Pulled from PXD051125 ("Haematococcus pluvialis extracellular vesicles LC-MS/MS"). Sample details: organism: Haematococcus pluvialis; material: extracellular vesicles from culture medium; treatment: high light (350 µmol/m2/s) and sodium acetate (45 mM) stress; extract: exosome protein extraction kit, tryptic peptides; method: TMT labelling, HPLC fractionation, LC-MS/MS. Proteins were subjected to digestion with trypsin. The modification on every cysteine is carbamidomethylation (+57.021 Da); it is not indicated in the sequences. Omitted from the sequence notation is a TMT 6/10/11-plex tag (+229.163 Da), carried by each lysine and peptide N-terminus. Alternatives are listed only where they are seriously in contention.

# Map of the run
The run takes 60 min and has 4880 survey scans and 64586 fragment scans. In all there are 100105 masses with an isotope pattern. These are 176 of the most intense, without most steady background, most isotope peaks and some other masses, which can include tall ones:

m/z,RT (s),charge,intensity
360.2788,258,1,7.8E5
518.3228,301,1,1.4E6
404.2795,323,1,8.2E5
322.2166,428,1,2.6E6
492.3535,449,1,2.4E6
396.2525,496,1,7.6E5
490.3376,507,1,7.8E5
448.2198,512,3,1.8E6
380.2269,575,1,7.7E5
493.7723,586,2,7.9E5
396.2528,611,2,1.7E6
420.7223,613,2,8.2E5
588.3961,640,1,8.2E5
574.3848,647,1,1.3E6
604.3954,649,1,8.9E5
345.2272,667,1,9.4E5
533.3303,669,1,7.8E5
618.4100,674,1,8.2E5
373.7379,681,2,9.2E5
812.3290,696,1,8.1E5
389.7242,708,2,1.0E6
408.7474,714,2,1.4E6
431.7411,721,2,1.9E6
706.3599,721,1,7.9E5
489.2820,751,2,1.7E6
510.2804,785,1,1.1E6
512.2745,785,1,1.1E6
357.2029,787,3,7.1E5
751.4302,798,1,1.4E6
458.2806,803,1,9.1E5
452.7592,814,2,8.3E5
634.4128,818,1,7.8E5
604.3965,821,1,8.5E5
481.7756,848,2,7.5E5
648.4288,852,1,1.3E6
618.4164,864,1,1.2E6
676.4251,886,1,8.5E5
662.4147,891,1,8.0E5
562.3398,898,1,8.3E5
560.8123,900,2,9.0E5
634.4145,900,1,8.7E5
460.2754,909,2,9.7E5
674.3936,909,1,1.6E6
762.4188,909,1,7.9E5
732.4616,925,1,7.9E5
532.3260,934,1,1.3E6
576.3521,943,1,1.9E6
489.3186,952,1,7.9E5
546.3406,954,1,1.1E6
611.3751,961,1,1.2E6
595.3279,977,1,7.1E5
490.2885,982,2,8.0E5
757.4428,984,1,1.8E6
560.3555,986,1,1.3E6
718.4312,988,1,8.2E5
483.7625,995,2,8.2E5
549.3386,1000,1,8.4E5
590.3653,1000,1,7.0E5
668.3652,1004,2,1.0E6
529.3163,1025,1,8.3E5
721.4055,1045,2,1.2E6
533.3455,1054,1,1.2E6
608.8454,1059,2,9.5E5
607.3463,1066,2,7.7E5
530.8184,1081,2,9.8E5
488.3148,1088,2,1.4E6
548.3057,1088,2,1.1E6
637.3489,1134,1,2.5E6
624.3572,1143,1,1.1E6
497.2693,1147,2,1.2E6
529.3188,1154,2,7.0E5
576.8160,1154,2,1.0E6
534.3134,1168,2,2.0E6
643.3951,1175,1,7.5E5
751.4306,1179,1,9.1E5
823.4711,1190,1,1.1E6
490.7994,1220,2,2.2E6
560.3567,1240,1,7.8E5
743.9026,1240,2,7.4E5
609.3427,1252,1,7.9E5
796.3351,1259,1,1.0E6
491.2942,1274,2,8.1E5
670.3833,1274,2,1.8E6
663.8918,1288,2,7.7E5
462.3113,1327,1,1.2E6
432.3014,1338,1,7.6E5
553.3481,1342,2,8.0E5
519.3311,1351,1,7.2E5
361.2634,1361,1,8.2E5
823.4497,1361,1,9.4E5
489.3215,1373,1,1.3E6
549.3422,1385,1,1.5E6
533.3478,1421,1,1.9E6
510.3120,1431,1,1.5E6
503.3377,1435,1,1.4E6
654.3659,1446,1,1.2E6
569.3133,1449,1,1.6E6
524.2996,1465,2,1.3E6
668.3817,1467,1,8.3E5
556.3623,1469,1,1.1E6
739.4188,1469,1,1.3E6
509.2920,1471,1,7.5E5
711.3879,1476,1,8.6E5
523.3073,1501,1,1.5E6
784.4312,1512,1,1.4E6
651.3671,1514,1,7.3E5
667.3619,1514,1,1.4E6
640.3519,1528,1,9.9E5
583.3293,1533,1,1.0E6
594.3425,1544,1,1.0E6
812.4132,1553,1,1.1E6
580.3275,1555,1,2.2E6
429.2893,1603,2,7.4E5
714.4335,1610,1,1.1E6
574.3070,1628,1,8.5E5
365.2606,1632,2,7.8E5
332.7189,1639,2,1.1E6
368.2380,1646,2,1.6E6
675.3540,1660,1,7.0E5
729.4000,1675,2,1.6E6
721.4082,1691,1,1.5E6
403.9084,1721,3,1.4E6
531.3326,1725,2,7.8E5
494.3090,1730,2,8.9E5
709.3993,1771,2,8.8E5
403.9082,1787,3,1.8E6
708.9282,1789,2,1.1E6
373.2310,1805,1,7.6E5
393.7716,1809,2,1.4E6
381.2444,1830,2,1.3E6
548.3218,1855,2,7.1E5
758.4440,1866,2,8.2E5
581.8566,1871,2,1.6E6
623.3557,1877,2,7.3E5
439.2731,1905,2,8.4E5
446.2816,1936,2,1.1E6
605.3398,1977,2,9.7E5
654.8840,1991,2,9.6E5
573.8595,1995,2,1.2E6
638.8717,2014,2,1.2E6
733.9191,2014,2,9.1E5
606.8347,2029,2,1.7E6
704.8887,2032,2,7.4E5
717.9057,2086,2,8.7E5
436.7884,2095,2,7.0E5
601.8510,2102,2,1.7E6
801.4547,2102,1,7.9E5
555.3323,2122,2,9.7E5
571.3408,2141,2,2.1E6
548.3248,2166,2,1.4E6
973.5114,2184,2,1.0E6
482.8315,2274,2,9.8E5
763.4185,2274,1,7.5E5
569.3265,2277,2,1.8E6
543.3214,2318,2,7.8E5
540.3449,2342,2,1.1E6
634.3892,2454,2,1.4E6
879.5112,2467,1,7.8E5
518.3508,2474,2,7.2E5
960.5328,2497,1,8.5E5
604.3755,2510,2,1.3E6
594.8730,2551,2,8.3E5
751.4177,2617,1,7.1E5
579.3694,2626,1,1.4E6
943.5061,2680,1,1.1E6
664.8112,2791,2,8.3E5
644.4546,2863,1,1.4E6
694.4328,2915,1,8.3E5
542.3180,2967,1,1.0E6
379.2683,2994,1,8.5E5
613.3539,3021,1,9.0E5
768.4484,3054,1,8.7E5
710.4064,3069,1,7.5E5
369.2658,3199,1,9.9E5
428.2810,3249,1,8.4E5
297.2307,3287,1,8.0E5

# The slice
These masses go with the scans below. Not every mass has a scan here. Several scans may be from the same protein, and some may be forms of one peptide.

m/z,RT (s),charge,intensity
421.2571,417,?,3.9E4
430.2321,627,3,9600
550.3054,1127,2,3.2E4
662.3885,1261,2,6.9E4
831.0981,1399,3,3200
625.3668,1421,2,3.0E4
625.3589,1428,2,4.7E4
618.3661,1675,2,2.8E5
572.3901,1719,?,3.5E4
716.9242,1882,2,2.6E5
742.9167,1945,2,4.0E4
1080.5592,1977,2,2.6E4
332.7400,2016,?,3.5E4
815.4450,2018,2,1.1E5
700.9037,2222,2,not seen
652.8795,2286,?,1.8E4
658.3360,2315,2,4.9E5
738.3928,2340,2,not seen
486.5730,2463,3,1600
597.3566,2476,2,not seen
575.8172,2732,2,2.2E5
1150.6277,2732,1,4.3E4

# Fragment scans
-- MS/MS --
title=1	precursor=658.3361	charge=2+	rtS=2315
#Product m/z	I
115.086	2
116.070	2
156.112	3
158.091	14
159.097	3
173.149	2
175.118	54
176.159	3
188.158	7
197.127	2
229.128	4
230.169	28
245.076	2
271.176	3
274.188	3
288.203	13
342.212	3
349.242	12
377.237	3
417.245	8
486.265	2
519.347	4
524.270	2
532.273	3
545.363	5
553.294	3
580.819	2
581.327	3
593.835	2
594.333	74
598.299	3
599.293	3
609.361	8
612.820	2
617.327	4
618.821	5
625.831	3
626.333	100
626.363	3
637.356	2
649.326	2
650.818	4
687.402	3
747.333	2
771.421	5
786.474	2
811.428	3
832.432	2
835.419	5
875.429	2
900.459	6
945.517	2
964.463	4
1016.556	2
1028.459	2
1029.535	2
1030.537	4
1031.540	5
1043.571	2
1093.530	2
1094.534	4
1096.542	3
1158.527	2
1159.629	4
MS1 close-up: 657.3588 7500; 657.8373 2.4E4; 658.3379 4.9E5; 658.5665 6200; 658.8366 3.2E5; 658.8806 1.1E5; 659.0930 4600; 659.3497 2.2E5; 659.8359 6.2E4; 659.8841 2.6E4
Peak annotations: [(175.118, "y1"), (288.203, "y2"), (417.245, "y3"), (532.273, "y4"), (377.237, "b1"), (524.270, "b2"), (637.356, "b3"), (1028.459, "b6"), (158.091, "y1-NH3"), (271.176, "y2-NH3"), (875.429, "y7-CH4SO"), (835.419, "b5-CH4SO"), (964.463, "b6-CH4SO"), (349.242, "a1"), (609.361, "a3"), (626.333, "p-CH4SO²⁺"), (649.326, "p-H2O²⁺"), (230.169, "cleaved tag"), (159.097, "y1-NH3 isotope")]
Matches:
* FM[+15.9949]IM[+15.9949]DELR	99%

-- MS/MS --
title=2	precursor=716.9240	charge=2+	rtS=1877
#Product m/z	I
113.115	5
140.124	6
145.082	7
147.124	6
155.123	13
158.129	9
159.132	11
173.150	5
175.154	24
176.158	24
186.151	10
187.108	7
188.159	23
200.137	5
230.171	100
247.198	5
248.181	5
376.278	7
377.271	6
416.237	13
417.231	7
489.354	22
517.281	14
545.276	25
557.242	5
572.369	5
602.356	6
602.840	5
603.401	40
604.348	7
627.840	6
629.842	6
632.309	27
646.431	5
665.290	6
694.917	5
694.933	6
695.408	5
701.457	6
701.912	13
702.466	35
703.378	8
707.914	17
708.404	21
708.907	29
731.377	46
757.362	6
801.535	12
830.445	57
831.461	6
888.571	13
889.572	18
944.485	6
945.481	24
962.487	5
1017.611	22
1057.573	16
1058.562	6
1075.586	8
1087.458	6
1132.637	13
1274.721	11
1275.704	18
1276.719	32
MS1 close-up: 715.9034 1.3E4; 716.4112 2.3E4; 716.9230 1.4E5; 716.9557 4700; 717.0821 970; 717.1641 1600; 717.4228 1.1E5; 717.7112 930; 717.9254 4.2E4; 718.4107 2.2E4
Peak annotations: [(376.278, "y1"), (489.354, "y2"), (603.401, "y3"), (702.466, "y4"), (801.535, "y5"), (888.571, "y6"), (1017.611, "y7"), (1132.637, "y8"), (416.237, "b2"), (545.276, "b3"), (632.309, "b4"), (731.377, "b5"), (830.445, "b6"), (944.485, "b7"), (1057.573, "b8"), (517.281, "a3"), (703.378, "a5"), (707.914, "p-H2O²⁺"), (708.404, "p-NH3²⁺"), (187.108, "SV internal"), (230.171, "cleaved tag"), (708.907, "p-NH3²⁺ isotope")]
Matches:
* ADESVVNIK	99%

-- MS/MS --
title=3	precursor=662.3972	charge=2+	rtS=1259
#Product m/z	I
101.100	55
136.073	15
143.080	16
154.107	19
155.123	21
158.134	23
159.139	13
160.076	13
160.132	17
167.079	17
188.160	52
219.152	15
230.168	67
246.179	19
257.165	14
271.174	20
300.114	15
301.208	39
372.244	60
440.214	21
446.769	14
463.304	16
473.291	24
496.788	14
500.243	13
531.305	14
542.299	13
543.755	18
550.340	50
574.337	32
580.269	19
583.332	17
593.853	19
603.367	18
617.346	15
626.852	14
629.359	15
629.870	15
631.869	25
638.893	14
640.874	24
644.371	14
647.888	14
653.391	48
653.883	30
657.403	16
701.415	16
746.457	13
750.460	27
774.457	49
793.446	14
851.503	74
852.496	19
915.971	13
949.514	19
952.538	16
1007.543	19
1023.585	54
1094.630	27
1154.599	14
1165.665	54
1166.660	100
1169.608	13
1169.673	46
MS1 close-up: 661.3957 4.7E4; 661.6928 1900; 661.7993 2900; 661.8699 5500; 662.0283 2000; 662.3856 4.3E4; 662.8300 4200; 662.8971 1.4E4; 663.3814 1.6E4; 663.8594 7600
Peak annotations: [(463.304, "y2"), (550.340, "y3"), (750.460, "y5"), (851.503, "y6"), (952.538, "y7"), (1023.585, "y8"), (301.208, "b1"), (372.244, "b2"), (473.291, "b3"), (574.337, "b4"), (774.457, "b6"), (746.457, "a6"), (653.391, "p-H2O²⁺"), (653.883, "p-NH3²⁺")]
Matches:
* AATTSLSSK	99%

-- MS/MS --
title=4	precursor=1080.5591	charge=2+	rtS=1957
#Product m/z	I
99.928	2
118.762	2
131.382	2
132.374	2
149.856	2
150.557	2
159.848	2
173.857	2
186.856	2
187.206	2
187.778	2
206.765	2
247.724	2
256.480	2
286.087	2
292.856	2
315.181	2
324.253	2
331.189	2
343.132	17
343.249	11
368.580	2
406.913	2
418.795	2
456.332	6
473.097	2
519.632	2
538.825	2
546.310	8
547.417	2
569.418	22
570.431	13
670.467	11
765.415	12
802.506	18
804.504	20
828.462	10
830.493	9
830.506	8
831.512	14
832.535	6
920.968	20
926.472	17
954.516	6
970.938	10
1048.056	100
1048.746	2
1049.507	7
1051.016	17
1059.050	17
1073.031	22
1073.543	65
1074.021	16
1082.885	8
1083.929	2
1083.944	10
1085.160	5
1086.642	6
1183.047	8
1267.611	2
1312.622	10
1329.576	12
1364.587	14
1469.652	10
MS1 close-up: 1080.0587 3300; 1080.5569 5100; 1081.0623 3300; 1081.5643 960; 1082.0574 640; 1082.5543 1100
Peak annotations: [(343.249, "b1"), (456.332, "b2"), (569.418, "b3"), (670.467, "b4"), (830.506, "b5"), (1048.056, "p-CH4SO²⁺"), (831.512, "b5 isotope")]
Matches:
* IIITCPPSQAM[+15.9949]QQEAAR picked at isotope +1	40%

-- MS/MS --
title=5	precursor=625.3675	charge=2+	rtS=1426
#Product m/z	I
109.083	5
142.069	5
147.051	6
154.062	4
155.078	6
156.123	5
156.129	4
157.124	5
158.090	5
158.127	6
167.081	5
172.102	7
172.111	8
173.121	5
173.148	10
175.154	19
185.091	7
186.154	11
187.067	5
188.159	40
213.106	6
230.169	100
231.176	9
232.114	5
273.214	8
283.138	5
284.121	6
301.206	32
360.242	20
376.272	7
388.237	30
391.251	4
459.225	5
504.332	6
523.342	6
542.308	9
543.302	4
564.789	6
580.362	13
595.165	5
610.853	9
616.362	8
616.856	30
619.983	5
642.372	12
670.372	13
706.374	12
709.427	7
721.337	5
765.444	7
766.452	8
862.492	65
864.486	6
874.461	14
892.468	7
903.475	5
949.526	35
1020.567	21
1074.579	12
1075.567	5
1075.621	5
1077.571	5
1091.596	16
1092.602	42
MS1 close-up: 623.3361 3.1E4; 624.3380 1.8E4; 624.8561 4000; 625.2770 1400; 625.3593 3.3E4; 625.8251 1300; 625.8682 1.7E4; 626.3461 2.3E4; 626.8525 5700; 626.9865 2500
Peak annotations: [(376.272, "y1"), (523.342, "y2"), (580.362, "y3"), (765.444, "y5"), (862.492, "y6"), (949.526, "y7"), (301.206, "b1"), (388.237, "b2"), (542.308, "b4"), (670.372, "b5"), (874.461, "b7"), (273.214, "a1"), (360.242, "a2"), (642.372, "a5"), (616.362, "p-H2O²⁺"), (616.856, "p-NH3²⁺"), (283.138, "PGQ internal"), (230.169, "cleaved tag")]
Matches:
* ASPGQGFK	99%

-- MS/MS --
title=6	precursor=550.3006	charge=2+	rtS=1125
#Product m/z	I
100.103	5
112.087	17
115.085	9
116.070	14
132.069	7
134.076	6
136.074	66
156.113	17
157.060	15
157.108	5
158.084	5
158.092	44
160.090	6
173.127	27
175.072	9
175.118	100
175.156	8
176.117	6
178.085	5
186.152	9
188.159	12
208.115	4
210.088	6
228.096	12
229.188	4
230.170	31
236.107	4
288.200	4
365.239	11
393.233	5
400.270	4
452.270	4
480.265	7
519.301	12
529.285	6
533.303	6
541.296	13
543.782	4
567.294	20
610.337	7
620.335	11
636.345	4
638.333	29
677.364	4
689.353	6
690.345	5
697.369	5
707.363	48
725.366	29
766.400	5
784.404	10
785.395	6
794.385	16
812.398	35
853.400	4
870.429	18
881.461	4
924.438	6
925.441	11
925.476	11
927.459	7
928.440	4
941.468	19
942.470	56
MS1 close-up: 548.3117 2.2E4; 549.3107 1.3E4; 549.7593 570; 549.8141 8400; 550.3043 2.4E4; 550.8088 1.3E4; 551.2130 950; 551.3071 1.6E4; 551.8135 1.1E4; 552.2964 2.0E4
Peak annotations: [(175.118, "y1"), (288.200, "y2"), (533.303, "y5"), (620.335, "y6"), (707.363, "y7"), (393.233, "b1"), (480.265, "b2"), (567.294, "b3"), (638.333, "b4"), (725.366, "b5"), (812.398, "b6"), (925.476, "b7"), (157.108, "y1-H2O"), (158.092, "y1-NH3"), (689.353, "y7-H2O"), (690.345, "y7-NH3"), (794.385, "b6-H2O"), (365.239, "a1"), (452.270, "a2"), (610.337, "a4"), (697.369, "a5"), (784.404, "a6"), (541.296, "p-H2O²⁺"), (157.060, "SS-H2O internal"), (175.072, "SS internal"), (112.087, "R-NH3 immonium"), (136.074, "Y immonium"), (230.170, "cleaved tag")]
Matches:
* YSSASSLR	99%

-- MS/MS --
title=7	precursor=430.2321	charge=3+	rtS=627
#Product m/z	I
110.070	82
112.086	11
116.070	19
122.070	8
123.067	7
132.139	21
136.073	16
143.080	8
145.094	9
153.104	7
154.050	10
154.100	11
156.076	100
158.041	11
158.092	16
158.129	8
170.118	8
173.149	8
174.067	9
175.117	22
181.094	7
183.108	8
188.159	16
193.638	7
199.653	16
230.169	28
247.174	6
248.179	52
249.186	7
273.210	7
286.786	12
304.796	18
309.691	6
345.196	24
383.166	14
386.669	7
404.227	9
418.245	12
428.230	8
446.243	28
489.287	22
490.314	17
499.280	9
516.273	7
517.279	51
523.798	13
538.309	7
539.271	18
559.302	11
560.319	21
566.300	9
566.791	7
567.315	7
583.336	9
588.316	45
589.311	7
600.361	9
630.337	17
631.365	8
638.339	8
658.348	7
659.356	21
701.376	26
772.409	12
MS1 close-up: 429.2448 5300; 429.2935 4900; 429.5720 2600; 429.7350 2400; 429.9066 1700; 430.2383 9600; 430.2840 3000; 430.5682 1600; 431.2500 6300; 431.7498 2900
Peak annotations: [(446.243, "y4"), (517.279, "y5"), (588.316, "y6"), (659.356, "y7"), (559.302, "b3"), (630.337, "b4"), (701.376, "b5"), (772.409, "b6"), (158.092, "y1-NH3"), (428.230, "y4-H2O")]
Matches:
* AEEAAAAAEAR	65%

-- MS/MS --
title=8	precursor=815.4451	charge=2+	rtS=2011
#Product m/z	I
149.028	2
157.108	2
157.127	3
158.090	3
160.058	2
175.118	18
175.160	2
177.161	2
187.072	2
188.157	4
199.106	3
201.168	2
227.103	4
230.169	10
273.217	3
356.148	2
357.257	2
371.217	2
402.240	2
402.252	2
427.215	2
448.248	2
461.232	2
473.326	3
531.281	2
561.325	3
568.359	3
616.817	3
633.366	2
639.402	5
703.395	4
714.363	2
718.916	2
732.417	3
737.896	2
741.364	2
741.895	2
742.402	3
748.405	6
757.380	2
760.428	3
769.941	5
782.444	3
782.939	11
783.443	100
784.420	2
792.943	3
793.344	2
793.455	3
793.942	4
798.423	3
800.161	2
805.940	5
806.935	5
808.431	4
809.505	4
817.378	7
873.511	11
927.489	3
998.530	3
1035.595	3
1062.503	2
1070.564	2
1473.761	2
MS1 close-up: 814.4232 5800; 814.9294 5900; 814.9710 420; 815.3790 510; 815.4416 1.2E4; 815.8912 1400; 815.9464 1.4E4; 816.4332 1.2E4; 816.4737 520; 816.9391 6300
Peak annotations: [(175.118, "y1"), (402.240, "y3"), (531.281, "y4"), (757.380, "y6"), (927.489, "y8"), (998.530, "y9"), (448.248, "b2"), (561.325, "b3"), (703.395, "b5"), (760.428, "b6"), (873.511, "b7"), (157.108, "y1-H2O"), (158.090, "y1-NH3"), (639.402, "b5-CH4SO"), (742.402, "b6-H2O"), (809.505, "b7-CH4SO"), (1035.595, "b9-CH4SO"), (273.217, "a1"), (783.443, "p-CH4SO²⁺"), (806.935, "p-NH3²⁺"), (230.169, "cleaved tag")]
Matches:
* AM[+15.9949]LAAGLPEEVQR	99%

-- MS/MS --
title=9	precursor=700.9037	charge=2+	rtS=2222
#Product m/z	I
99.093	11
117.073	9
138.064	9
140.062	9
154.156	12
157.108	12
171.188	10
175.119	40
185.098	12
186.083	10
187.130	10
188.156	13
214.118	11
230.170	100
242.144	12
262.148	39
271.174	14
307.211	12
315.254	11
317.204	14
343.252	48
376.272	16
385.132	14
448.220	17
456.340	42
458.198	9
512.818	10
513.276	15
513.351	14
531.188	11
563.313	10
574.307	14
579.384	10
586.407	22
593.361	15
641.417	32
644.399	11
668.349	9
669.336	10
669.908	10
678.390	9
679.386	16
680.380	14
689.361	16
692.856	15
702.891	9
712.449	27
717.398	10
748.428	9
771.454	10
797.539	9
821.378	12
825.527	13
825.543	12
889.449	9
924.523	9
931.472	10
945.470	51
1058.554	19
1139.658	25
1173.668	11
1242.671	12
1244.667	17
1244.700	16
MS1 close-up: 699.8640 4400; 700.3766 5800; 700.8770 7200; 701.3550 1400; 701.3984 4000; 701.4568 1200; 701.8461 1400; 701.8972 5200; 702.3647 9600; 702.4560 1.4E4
Peak annotations: [(175.119, "y1"), (262.148, "y2"), (448.220, "y4"), (689.361, "y6"), (945.470, "y9"), (1058.554, "y10"), (343.252, "b1"), (456.340, "b2"), (513.351, "b3"), (641.417, "b4"), (712.449, "b5"), (825.543, "b6"), (1139.658, "b9"), (157.108, "y1-H2O"), (315.254, "a1"), (797.539, "a6"), (230.170, "cleaved tag")]
Matches:
* LLGQALQADSR	99%

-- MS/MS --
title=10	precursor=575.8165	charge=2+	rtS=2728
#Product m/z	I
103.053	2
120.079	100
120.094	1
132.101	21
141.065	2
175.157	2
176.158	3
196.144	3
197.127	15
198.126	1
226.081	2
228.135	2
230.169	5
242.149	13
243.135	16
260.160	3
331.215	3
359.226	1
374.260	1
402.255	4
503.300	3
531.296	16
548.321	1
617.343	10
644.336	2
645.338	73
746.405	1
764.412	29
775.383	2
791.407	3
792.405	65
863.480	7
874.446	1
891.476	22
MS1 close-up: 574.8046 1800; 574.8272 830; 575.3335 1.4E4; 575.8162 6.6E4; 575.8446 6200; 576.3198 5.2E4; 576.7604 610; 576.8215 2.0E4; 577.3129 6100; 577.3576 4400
Peak annotations: [(132.101, "y1"), (260.160, "y2"), (359.226, "y3"), (331.215, "b1"), (402.255, "b2"), (531.296, "b3"), (645.338, "b4"), (792.405, "b5"), (891.476, "b6"), (242.149, "y2-H2O"), (243.135, "y2-NH3"), (775.383, "b5-NH3"), (874.446, "b6-NH3"), (374.260, "a2"), (503.300, "a3"), (617.343, "a4"), (764.412, "a5"), (863.480, "a6"), (228.135, "VQ internal"), (120.079, "F immonium"), (230.169, "cleaved tag")]
Matches:
* TAENFVQL	99%

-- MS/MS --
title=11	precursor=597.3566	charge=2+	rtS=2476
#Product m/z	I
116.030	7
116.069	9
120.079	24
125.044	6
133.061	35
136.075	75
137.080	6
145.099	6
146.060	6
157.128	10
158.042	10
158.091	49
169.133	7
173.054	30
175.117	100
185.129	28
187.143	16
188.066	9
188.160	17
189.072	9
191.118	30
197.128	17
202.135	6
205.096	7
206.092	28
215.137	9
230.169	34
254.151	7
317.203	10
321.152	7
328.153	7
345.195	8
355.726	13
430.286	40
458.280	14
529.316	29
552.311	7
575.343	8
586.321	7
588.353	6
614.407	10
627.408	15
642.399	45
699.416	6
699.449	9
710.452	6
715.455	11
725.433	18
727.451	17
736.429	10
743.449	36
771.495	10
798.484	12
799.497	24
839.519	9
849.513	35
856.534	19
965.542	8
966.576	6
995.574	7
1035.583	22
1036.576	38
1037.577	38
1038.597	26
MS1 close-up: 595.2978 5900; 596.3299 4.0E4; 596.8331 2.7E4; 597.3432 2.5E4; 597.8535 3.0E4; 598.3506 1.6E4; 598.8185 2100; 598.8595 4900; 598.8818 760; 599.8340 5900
Peak annotations: [(175.117, "y1"), (552.311, "y4"), (736.429, "y6"), (849.513, "y7"), (345.195, "b1"), (458.280, "b2"), (529.316, "b3"), (642.399, "b4"), (743.449, "b5"), (856.534, "b6"), (158.091, "y1-NH3"), (321.152, "y2-NH3"), (725.433, "b5-H2O"), (317.203, "a1"), (430.286, "a2"), (614.407, "a4"), (715.455, "a5"), (588.353, "p-H2O²⁺"), (185.129, "LA internal"), (187.143, "LT-CO internal"), (197.128, "LT-H2O internal"), (215.137, "LT internal"), (136.075, "Y immonium"), (230.169, "cleaved tag"), (137.080, "Y immonium isotope")]
Matches:
* DLALTIYR	99%

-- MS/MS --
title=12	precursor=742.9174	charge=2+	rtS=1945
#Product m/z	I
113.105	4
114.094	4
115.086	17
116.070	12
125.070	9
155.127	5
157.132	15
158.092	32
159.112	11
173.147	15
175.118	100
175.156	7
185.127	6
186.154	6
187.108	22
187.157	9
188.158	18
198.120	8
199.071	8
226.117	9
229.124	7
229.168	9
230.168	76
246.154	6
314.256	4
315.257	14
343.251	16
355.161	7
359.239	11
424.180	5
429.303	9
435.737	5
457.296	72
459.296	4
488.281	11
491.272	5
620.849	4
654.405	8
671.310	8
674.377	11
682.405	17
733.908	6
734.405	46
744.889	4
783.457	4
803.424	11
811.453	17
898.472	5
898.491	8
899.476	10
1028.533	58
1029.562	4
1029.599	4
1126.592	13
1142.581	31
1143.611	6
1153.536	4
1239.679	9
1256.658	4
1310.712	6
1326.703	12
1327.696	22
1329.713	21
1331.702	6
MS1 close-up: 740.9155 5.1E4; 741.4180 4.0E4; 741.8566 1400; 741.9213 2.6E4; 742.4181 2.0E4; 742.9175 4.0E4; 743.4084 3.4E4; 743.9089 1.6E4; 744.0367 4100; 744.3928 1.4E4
Peak annotations: [(175.118, "y1"), (246.154, "y2"), (359.239, "y3"), (488.281, "y4"), (674.377, "y6"), (803.424, "y7"), (1028.533, "y9"), (1142.581, "y10"), (343.251, "b1"), (457.296, "b2"), (682.405, "b4"), (811.453, "b5"), (898.491, "b6"), (1126.592, "b8"), (1239.679, "b9"), (1310.712, "b10"), (158.092, "y1-NH3"), (315.257, "a1"), (429.303, "a2"), (783.457, "a5"), (733.908, "p-H2O²⁺"), (734.405, "p-NH3²⁺"), (157.132, "LA-CO internal"), (159.112, "SV-CO internal"), (185.127, "LA internal"), (187.108, "SV internal"), (226.117, "PQ internal"), (355.161, "PQE internal"), (230.168, "cleaved tag")]
Matches:
* LNPQESVELAR	99%

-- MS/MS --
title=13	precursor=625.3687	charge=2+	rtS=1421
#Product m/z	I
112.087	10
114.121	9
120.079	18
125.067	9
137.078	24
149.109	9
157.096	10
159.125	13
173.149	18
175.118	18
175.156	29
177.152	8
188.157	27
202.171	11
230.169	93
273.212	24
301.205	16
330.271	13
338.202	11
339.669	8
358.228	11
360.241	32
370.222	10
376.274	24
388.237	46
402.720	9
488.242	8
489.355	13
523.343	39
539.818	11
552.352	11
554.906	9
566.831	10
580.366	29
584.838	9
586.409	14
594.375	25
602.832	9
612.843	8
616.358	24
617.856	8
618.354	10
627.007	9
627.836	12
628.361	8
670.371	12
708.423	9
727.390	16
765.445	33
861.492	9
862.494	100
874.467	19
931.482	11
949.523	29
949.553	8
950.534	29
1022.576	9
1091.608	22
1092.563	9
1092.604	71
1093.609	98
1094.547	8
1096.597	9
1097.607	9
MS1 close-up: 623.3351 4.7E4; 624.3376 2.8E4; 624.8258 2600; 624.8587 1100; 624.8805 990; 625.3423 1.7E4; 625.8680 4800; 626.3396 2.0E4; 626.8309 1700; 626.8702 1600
Same precursor as scan 5 and at about the same time. Shared peaks include that scan's b5, b7, y1, y2, y3, y5, y6 and y7.
Peak annotations: [(376.274, "y1"), (523.343, "y2"), (580.366, "y3"), (708.423, "y4"), (765.445, "y5"), (862.494, "y6"), (949.523, "y7"), (301.205, "b1"), (388.237, "b2"), (670.371, "b5"), (727.390, "b6"), (874.467, "b7"), (370.222, "b2-H2O"), (273.212, "a1"), (360.241, "a2"), (616.358, "p-H2O²⁺"), (120.079, "F immonium"), (230.169, "cleaved tag"), (950.534, "y7 isotope")]
Matches:
* ASPGQGFK	99%

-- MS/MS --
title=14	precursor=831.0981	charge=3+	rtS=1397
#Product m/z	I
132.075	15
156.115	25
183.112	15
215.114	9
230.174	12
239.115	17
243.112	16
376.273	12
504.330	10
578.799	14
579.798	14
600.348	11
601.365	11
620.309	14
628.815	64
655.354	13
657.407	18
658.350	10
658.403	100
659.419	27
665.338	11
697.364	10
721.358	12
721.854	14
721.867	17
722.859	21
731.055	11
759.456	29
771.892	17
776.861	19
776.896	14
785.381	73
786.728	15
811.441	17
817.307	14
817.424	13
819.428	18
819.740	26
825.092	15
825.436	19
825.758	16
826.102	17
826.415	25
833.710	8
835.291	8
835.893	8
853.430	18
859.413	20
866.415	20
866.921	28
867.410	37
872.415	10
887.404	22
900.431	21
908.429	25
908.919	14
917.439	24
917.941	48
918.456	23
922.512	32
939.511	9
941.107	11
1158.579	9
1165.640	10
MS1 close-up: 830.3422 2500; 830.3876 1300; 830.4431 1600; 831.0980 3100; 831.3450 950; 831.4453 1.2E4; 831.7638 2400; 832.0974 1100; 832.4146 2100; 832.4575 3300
Peak annotations: [(376.273, "y1"), (504.330, "y2"), (658.403, "y4"), (759.456, "y5"), (922.512, "y6"), (776.896, "y12²⁺"), (600.348, "b4"), (939.511, "b7"), (628.815, "b10²⁺"), (721.358, "b12²⁺"), (785.381, "b13²⁺"), (866.921, "b14²⁺"), (917.439, "b15²⁺"), (776.861, "b13-NH3²⁺"), (908.429, "b15-H2O²⁺"), (908.919, "b15-NH3²⁺"), (825.092, "p-H2O³⁺"), (721.854, "b12²⁺ isotope"), (917.941, "b15²⁺ isotope")]
Matches:
* EAGITTHTDTANQYTPGQK	99%

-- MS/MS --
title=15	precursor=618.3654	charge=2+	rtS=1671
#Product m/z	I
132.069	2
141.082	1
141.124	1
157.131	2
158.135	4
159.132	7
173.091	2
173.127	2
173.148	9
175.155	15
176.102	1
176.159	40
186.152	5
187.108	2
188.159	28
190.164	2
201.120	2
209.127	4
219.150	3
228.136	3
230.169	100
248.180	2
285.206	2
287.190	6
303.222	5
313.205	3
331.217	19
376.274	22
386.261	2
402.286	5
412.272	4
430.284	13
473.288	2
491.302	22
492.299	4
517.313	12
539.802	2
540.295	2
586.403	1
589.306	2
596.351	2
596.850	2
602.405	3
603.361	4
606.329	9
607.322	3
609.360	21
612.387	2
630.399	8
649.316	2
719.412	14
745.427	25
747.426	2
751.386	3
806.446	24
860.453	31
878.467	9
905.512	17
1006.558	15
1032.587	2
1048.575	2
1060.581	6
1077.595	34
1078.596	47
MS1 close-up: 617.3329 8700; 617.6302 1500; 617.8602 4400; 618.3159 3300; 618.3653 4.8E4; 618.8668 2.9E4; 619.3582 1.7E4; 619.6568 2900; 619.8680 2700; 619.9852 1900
Peak annotations: [(376.274, "y1"), (491.302, "y2"), (606.329, "y3"), (719.412, "y4"), (806.446, "y5"), (905.512, "y6"), (331.217, "b1"), (430.284, "b2"), (517.313, "b3"), (630.399, "b4"), (745.427, "b5"), (860.453, "b6"), (473.288, "y2-H2O"), (589.306, "y3-NH3"), (412.272, "b2-H2O"), (612.387, "b4-H2O"), (303.222, "a1"), (402.286, "a2"), (602.405, "a4"), (609.360, "p-H2O²⁺"), (230.169, "cleaved tag")]
Matches:
* TVSLDDK	99%

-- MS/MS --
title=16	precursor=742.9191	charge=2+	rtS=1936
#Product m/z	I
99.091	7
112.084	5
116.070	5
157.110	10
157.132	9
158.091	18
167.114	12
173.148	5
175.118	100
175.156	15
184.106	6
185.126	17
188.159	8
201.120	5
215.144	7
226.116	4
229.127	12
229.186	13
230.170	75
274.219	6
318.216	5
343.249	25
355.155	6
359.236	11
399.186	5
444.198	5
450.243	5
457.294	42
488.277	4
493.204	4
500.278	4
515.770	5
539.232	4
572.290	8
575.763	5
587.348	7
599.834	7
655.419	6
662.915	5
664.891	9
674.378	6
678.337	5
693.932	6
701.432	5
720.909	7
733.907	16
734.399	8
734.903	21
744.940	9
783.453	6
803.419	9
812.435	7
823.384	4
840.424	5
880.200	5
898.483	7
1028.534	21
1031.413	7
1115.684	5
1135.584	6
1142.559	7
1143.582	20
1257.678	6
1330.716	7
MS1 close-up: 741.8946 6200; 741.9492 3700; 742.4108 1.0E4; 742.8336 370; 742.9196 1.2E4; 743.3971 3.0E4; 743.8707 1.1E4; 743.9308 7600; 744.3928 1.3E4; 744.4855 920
Same precursor as scan 12 and at about the same time. The peaks in common include that scan's b6, y1, y3, y4, y6, y7, y9 and y10.
Peak annotations: [(175.118, "y1"), (359.236, "y3"), (488.277, "y4"), (587.348, "y5"), (674.378, "y6"), (803.419, "y7"), (1028.534, "y9"), (1142.559, "y10"), (343.249, "b1"), (457.294, "b2"), (898.483, "b6"), (158.091, "y1-NH3"), (229.127, "y2-NH3"), (733.907, "p-H2O²⁺"), (734.399, "p-NH3²⁺"), (157.132, "LA-CO internal"), (185.126, "LA internal"), (226.116, "PQ internal"), (230.170, "cleaved tag")]
Matches:
* LNPQESVELAR	99%

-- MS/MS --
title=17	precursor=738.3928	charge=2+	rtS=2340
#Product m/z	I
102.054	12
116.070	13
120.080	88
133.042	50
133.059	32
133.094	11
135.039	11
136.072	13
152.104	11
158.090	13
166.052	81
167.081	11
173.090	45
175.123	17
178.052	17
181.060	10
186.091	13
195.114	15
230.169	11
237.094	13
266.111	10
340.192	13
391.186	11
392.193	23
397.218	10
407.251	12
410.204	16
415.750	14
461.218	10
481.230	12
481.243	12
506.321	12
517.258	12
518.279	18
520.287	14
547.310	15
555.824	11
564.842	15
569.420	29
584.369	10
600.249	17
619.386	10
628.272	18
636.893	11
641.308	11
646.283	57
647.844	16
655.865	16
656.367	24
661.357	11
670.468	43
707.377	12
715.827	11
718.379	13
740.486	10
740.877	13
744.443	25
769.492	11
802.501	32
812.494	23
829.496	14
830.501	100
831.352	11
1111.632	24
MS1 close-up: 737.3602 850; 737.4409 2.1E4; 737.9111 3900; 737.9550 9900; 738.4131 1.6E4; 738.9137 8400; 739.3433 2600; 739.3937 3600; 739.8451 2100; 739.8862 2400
Peak annotations: [(166.052, "y1"), (237.094, "y2"), (646.283, "y6"), (569.420, "b3"), (670.468, "b4"), (830.501, "b5"), (1111.632, "b8"), (102.054, "y1-CH4SO"), (173.090, "y2-CH4SO"), (628.272, "y6-H2O"), (812.494, "b5-H2O"), (802.501, "a5"), (410.204, "PPSQ internal"), (133.042, "C(cam) immonium"), (230.169, "cleaved tag")]
Matches:
* IIITCPPSQAM[+15.9949]	99%

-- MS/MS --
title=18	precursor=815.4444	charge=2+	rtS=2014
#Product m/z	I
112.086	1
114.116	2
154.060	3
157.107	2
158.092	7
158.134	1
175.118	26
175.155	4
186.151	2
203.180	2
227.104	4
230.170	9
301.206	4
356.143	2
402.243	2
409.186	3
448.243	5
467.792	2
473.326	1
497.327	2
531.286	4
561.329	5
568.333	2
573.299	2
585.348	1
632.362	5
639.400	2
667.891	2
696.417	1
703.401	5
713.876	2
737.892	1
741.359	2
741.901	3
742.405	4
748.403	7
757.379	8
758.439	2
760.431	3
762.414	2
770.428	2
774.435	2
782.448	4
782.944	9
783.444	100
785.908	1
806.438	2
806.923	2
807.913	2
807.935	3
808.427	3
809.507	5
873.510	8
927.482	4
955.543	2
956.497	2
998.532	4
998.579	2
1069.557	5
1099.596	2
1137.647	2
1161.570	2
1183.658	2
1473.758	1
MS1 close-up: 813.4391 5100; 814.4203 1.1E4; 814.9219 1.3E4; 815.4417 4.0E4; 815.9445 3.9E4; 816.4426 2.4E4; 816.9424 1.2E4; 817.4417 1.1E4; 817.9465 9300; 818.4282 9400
Same precursor as scan 8 and at about the same time. Recurring here: that scan's b6, b7, y1, y3, y4, y6, y8 and y9.
Peak annotations: [(175.118, "y1"), (402.243, "y3"), (531.286, "y4"), (757.379, "y6"), (927.482, "y8"), (998.532, "y9"), (1069.557, "y10"), (301.206, "b1"), (448.243, "b2"), (561.329, "b3"), (632.362, "b4"), (703.401, "b5"), (760.431, "b6"), (873.510, "b7"), (1099.596, "b9"), (157.107, "y1-H2O"), (158.092, "y1-NH3"), (497.327, "b3-CH4SO"), (639.400, "b5-CH4SO"), (696.417, "b6-CH4SO"), (742.405, "b6-H2O"), (809.507, "b7-CH4SO"), (783.444, "p-CH4SO²⁺"), (806.438, "p-H2O²⁺"), (806.923, "p-NH3²⁺"), (356.143, "PEE internal"), (112.086, "R-NH3 immonium"), (230.170, "cleaved tag")]
Matches:
* AM[+15.9949]LAAGLPEEVQR	99%

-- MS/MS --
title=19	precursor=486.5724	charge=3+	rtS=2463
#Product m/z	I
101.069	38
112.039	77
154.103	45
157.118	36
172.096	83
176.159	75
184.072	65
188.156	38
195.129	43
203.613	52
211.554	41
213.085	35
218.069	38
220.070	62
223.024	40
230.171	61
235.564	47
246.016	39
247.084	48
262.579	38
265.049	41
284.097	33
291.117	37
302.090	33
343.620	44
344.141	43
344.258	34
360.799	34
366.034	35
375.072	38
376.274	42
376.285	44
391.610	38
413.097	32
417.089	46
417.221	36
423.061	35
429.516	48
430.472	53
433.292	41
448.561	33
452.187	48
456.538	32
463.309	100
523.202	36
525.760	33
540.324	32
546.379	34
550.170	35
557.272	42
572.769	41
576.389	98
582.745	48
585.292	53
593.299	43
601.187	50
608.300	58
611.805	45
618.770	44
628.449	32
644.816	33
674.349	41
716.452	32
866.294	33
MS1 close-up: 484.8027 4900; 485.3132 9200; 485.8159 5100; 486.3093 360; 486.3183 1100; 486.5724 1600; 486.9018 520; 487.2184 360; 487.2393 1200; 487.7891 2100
Peak annotations: none made
Matches: unidentified

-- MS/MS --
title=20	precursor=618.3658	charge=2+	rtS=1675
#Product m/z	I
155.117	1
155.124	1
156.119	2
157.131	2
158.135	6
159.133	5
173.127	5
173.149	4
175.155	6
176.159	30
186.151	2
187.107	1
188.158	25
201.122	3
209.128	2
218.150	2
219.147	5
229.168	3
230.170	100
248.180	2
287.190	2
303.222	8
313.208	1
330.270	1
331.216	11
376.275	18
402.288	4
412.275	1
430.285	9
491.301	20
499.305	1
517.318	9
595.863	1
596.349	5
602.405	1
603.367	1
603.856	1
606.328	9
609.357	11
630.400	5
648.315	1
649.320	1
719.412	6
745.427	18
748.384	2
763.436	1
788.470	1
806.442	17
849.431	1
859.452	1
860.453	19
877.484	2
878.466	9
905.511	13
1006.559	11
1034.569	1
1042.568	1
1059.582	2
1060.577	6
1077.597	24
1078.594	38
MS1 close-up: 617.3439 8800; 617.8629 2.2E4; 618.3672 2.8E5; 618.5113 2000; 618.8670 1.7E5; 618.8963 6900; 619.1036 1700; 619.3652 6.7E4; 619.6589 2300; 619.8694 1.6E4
The same precursor as scan 15 and at about the same time. Recurring here: that scan's b5, b6, y1, y2, y3, y4, y5 and y6.
Peak annotations: [(376.275, "y1"), (491.301, "y2"), (606.328, "y3"), (719.412, "y4"), (806.442, "y5"), (905.511, "y6"), (331.216, "b1"), (430.285, "b2"), (517.318, "b3"), (630.400, "b4"), (745.427, "b5"), (860.453, "b6"), (412.275, "b2-H2O"), (499.305, "b3-H2O"), (303.222, "a1"), (402.288, "a2"), (602.405, "a4"), (609.357, "p-H2O²⁺"), (230.170, "cleaved tag")]
Matches:
* TVSLDDK	99%

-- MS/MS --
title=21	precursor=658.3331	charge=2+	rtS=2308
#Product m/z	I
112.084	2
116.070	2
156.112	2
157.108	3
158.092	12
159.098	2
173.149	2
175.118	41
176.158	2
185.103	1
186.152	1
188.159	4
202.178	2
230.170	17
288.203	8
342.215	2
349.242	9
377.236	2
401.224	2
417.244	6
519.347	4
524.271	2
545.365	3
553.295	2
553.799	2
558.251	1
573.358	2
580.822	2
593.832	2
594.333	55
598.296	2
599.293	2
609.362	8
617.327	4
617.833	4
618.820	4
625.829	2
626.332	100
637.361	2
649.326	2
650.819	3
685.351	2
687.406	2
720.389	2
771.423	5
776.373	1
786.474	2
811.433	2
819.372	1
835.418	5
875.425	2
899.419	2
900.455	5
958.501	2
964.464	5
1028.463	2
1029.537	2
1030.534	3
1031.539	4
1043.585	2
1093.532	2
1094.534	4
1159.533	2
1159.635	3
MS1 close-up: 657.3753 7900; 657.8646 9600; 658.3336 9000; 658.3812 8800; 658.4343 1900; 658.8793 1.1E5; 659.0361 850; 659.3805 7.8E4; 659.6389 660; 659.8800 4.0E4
Same precursor as scan 1 and at about the same time. The peaks in common include scan 1's b1, b2, b3, b6, y1, y2 and y3.
Peak annotations: [(175.118, "y1"), (288.203, "y2"), (417.244, "y3"), (377.236, "b1"), (524.271, "b2"), (637.361, "b3"), (899.419, "b5"), (1028.463, "b6"), (157.108, "y1-H2O"), (158.092, "y1-NH3"), (875.425, "y7-CH4SO"), (573.358, "b3-CH4SO"), (720.389, "b4-CH4SO"), (835.418, "b5-CH4SO"), (964.464, "b6-CH4SO"), (349.242, "a1"), (609.362, "a3"), (626.332, "p-CH4SO²⁺"), (649.326, "p-H2O²⁺"), (230.170, "cleaved tag")]
Matches:
* FM[+15.9949]IM[+15.9949]DELR	99%

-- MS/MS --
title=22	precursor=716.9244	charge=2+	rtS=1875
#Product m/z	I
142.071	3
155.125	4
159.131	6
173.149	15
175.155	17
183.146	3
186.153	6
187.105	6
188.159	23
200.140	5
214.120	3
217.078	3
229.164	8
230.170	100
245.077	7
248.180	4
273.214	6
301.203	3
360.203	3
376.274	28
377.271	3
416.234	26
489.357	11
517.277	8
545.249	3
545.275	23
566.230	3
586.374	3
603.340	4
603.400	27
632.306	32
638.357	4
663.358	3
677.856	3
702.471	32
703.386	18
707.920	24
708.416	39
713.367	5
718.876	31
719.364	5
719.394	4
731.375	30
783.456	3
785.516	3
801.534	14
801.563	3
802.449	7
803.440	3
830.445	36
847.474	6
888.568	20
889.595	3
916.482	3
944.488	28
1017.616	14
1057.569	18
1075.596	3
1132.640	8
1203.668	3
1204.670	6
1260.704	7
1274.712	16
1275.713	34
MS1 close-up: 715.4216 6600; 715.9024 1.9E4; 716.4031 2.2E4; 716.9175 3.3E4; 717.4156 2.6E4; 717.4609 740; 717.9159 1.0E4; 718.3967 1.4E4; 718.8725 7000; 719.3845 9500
The same precursor as scan 2 and at about the same time. The peaks in common include scan 2's y1, y2, y3, y4, y5, y6, y7 and y8.
Peak annotations: [(376.274, "y1"), (489.357, "y2"), (603.400, "y3"), (702.471, "y4"), (801.534, "y5"), (888.568, "y6"), (1017.616, "y7"), (1132.640, "y8"), (301.203, "b1"), (416.234, "b2"), (545.275, "b3"), (632.306, "b4"), (731.375, "b5"), (830.445, "b6"), (944.488, "b7"), (1057.569, "b8"), (586.374, "y3-NH3"), (713.367, "b5-H2O"), (273.214, "a1"), (517.277, "a3"), (802.449, "a6"), (707.920, "p-H2O²⁺"), (708.416, "p-NH3²⁺"), (245.077, "DE internal"), (230.170, "cleaved tag")]
Matches:
* ADESVVNIK	99%

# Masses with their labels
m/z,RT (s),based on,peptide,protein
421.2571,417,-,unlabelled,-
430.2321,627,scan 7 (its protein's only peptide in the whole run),AEEAAAAAEAR (uncertain),"Uncharacterized protein (A0A699Z1B0), if the peptide is right (rests on one peptide)"
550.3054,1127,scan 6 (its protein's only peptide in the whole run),YSSASSLR,Uncharacterized protein (A0A699Z9U5) (rests on one peptide)
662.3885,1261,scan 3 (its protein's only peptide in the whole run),AATTSLSSK,T-complex protein 1 subunit delta (A0A699ZQ72) (rests on one peptide)
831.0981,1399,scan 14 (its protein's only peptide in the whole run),EAGITTHTDTANQYTPGQK,HGTP_anticodon domain-containing protein (A0A6A0AEY2) (rests on one peptide)
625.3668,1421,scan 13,ASPGQGFK,Peptidyl-prolyl cis-trans isomerase (A0A699YH50)
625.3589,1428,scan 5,ASPGQGFK,Peptidyl-prolyl cis-trans isomerase (A0A699YH50)
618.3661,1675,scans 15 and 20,TVSLDDK,S-adenosyl-L-methionine-dependent methyltransferase (A0A699YGI3)
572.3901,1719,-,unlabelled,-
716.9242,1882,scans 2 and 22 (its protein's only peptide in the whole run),ADESVVNIK,ispF (rests on one peptide)
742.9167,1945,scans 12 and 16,LNPQESVELAR,Clathrin heavy chain-like (A0A699ZWN7)
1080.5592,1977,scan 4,IIITCPPSQAM[+15.9949]QQEAAR picked at isotope +1 (only a guess),"S-adenosyl-L-methionine-dependent methyltransferase (A0A699YGI3), if the peptide is right"
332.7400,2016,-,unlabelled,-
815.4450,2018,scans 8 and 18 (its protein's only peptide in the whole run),AM[+15.9949]LAAGLPEEVQR,N-glycanase_N domain-containing protein (A0A6A0A2B9) (rests on one peptide)
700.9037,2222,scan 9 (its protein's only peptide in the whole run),LLGQALQADSR,Uncharacterized protein (A0A6A0AAZ2) (rests on one peptide)
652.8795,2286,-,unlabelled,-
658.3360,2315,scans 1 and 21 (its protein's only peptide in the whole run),FM[+15.9949]IM[+15.9949]DELR,Uncharacterized protein (A0A699Z2P4) (rests on one peptide)
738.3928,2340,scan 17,IIITCPPSQAM[+15.9949],S-adenosyl-L-methionine-dependent methyltransferase (A0A699YGI3)
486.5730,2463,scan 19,unlabelled,-
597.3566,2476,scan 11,DLALTIYR,Clathrin heavy chain-like (A0A699ZWN7)
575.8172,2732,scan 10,TAENFVQL,Peptidyl-prolyl cis-trans isomerase (A0A699YH50)
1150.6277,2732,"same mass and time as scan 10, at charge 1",TAENFVQL,Peptidyl-prolyl cis-trans isomerase (A0A699YH50)

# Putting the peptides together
- Scans 5, 10 and 13: 2 peptides of Peptidyl-prolyl cis-trans isomerase (HaLaN_00973, A0A699YH50, Haematococcus lacustris). These scans cover residues 67-74 and 77-84 of its 113 residues.
- Scans 11, 12 and 16: 2 peptides of Clathrin heavy chain-like (HaLaN_25104, A0A699ZWN7, Haematococcus lacustris). These scans cover residues 77-87 and 124-131 of its 139 residues.
- Scans 15, 17 and 20: 2 peptides of S-adenosyl-L-methionine-dependent methyltransferase (HaLaN_00618, A0A699YGI3, Haematococcus lacustris). These scans cover residues 93-99 and 250-260 of its 367 residues. Scan 4 may belong here too.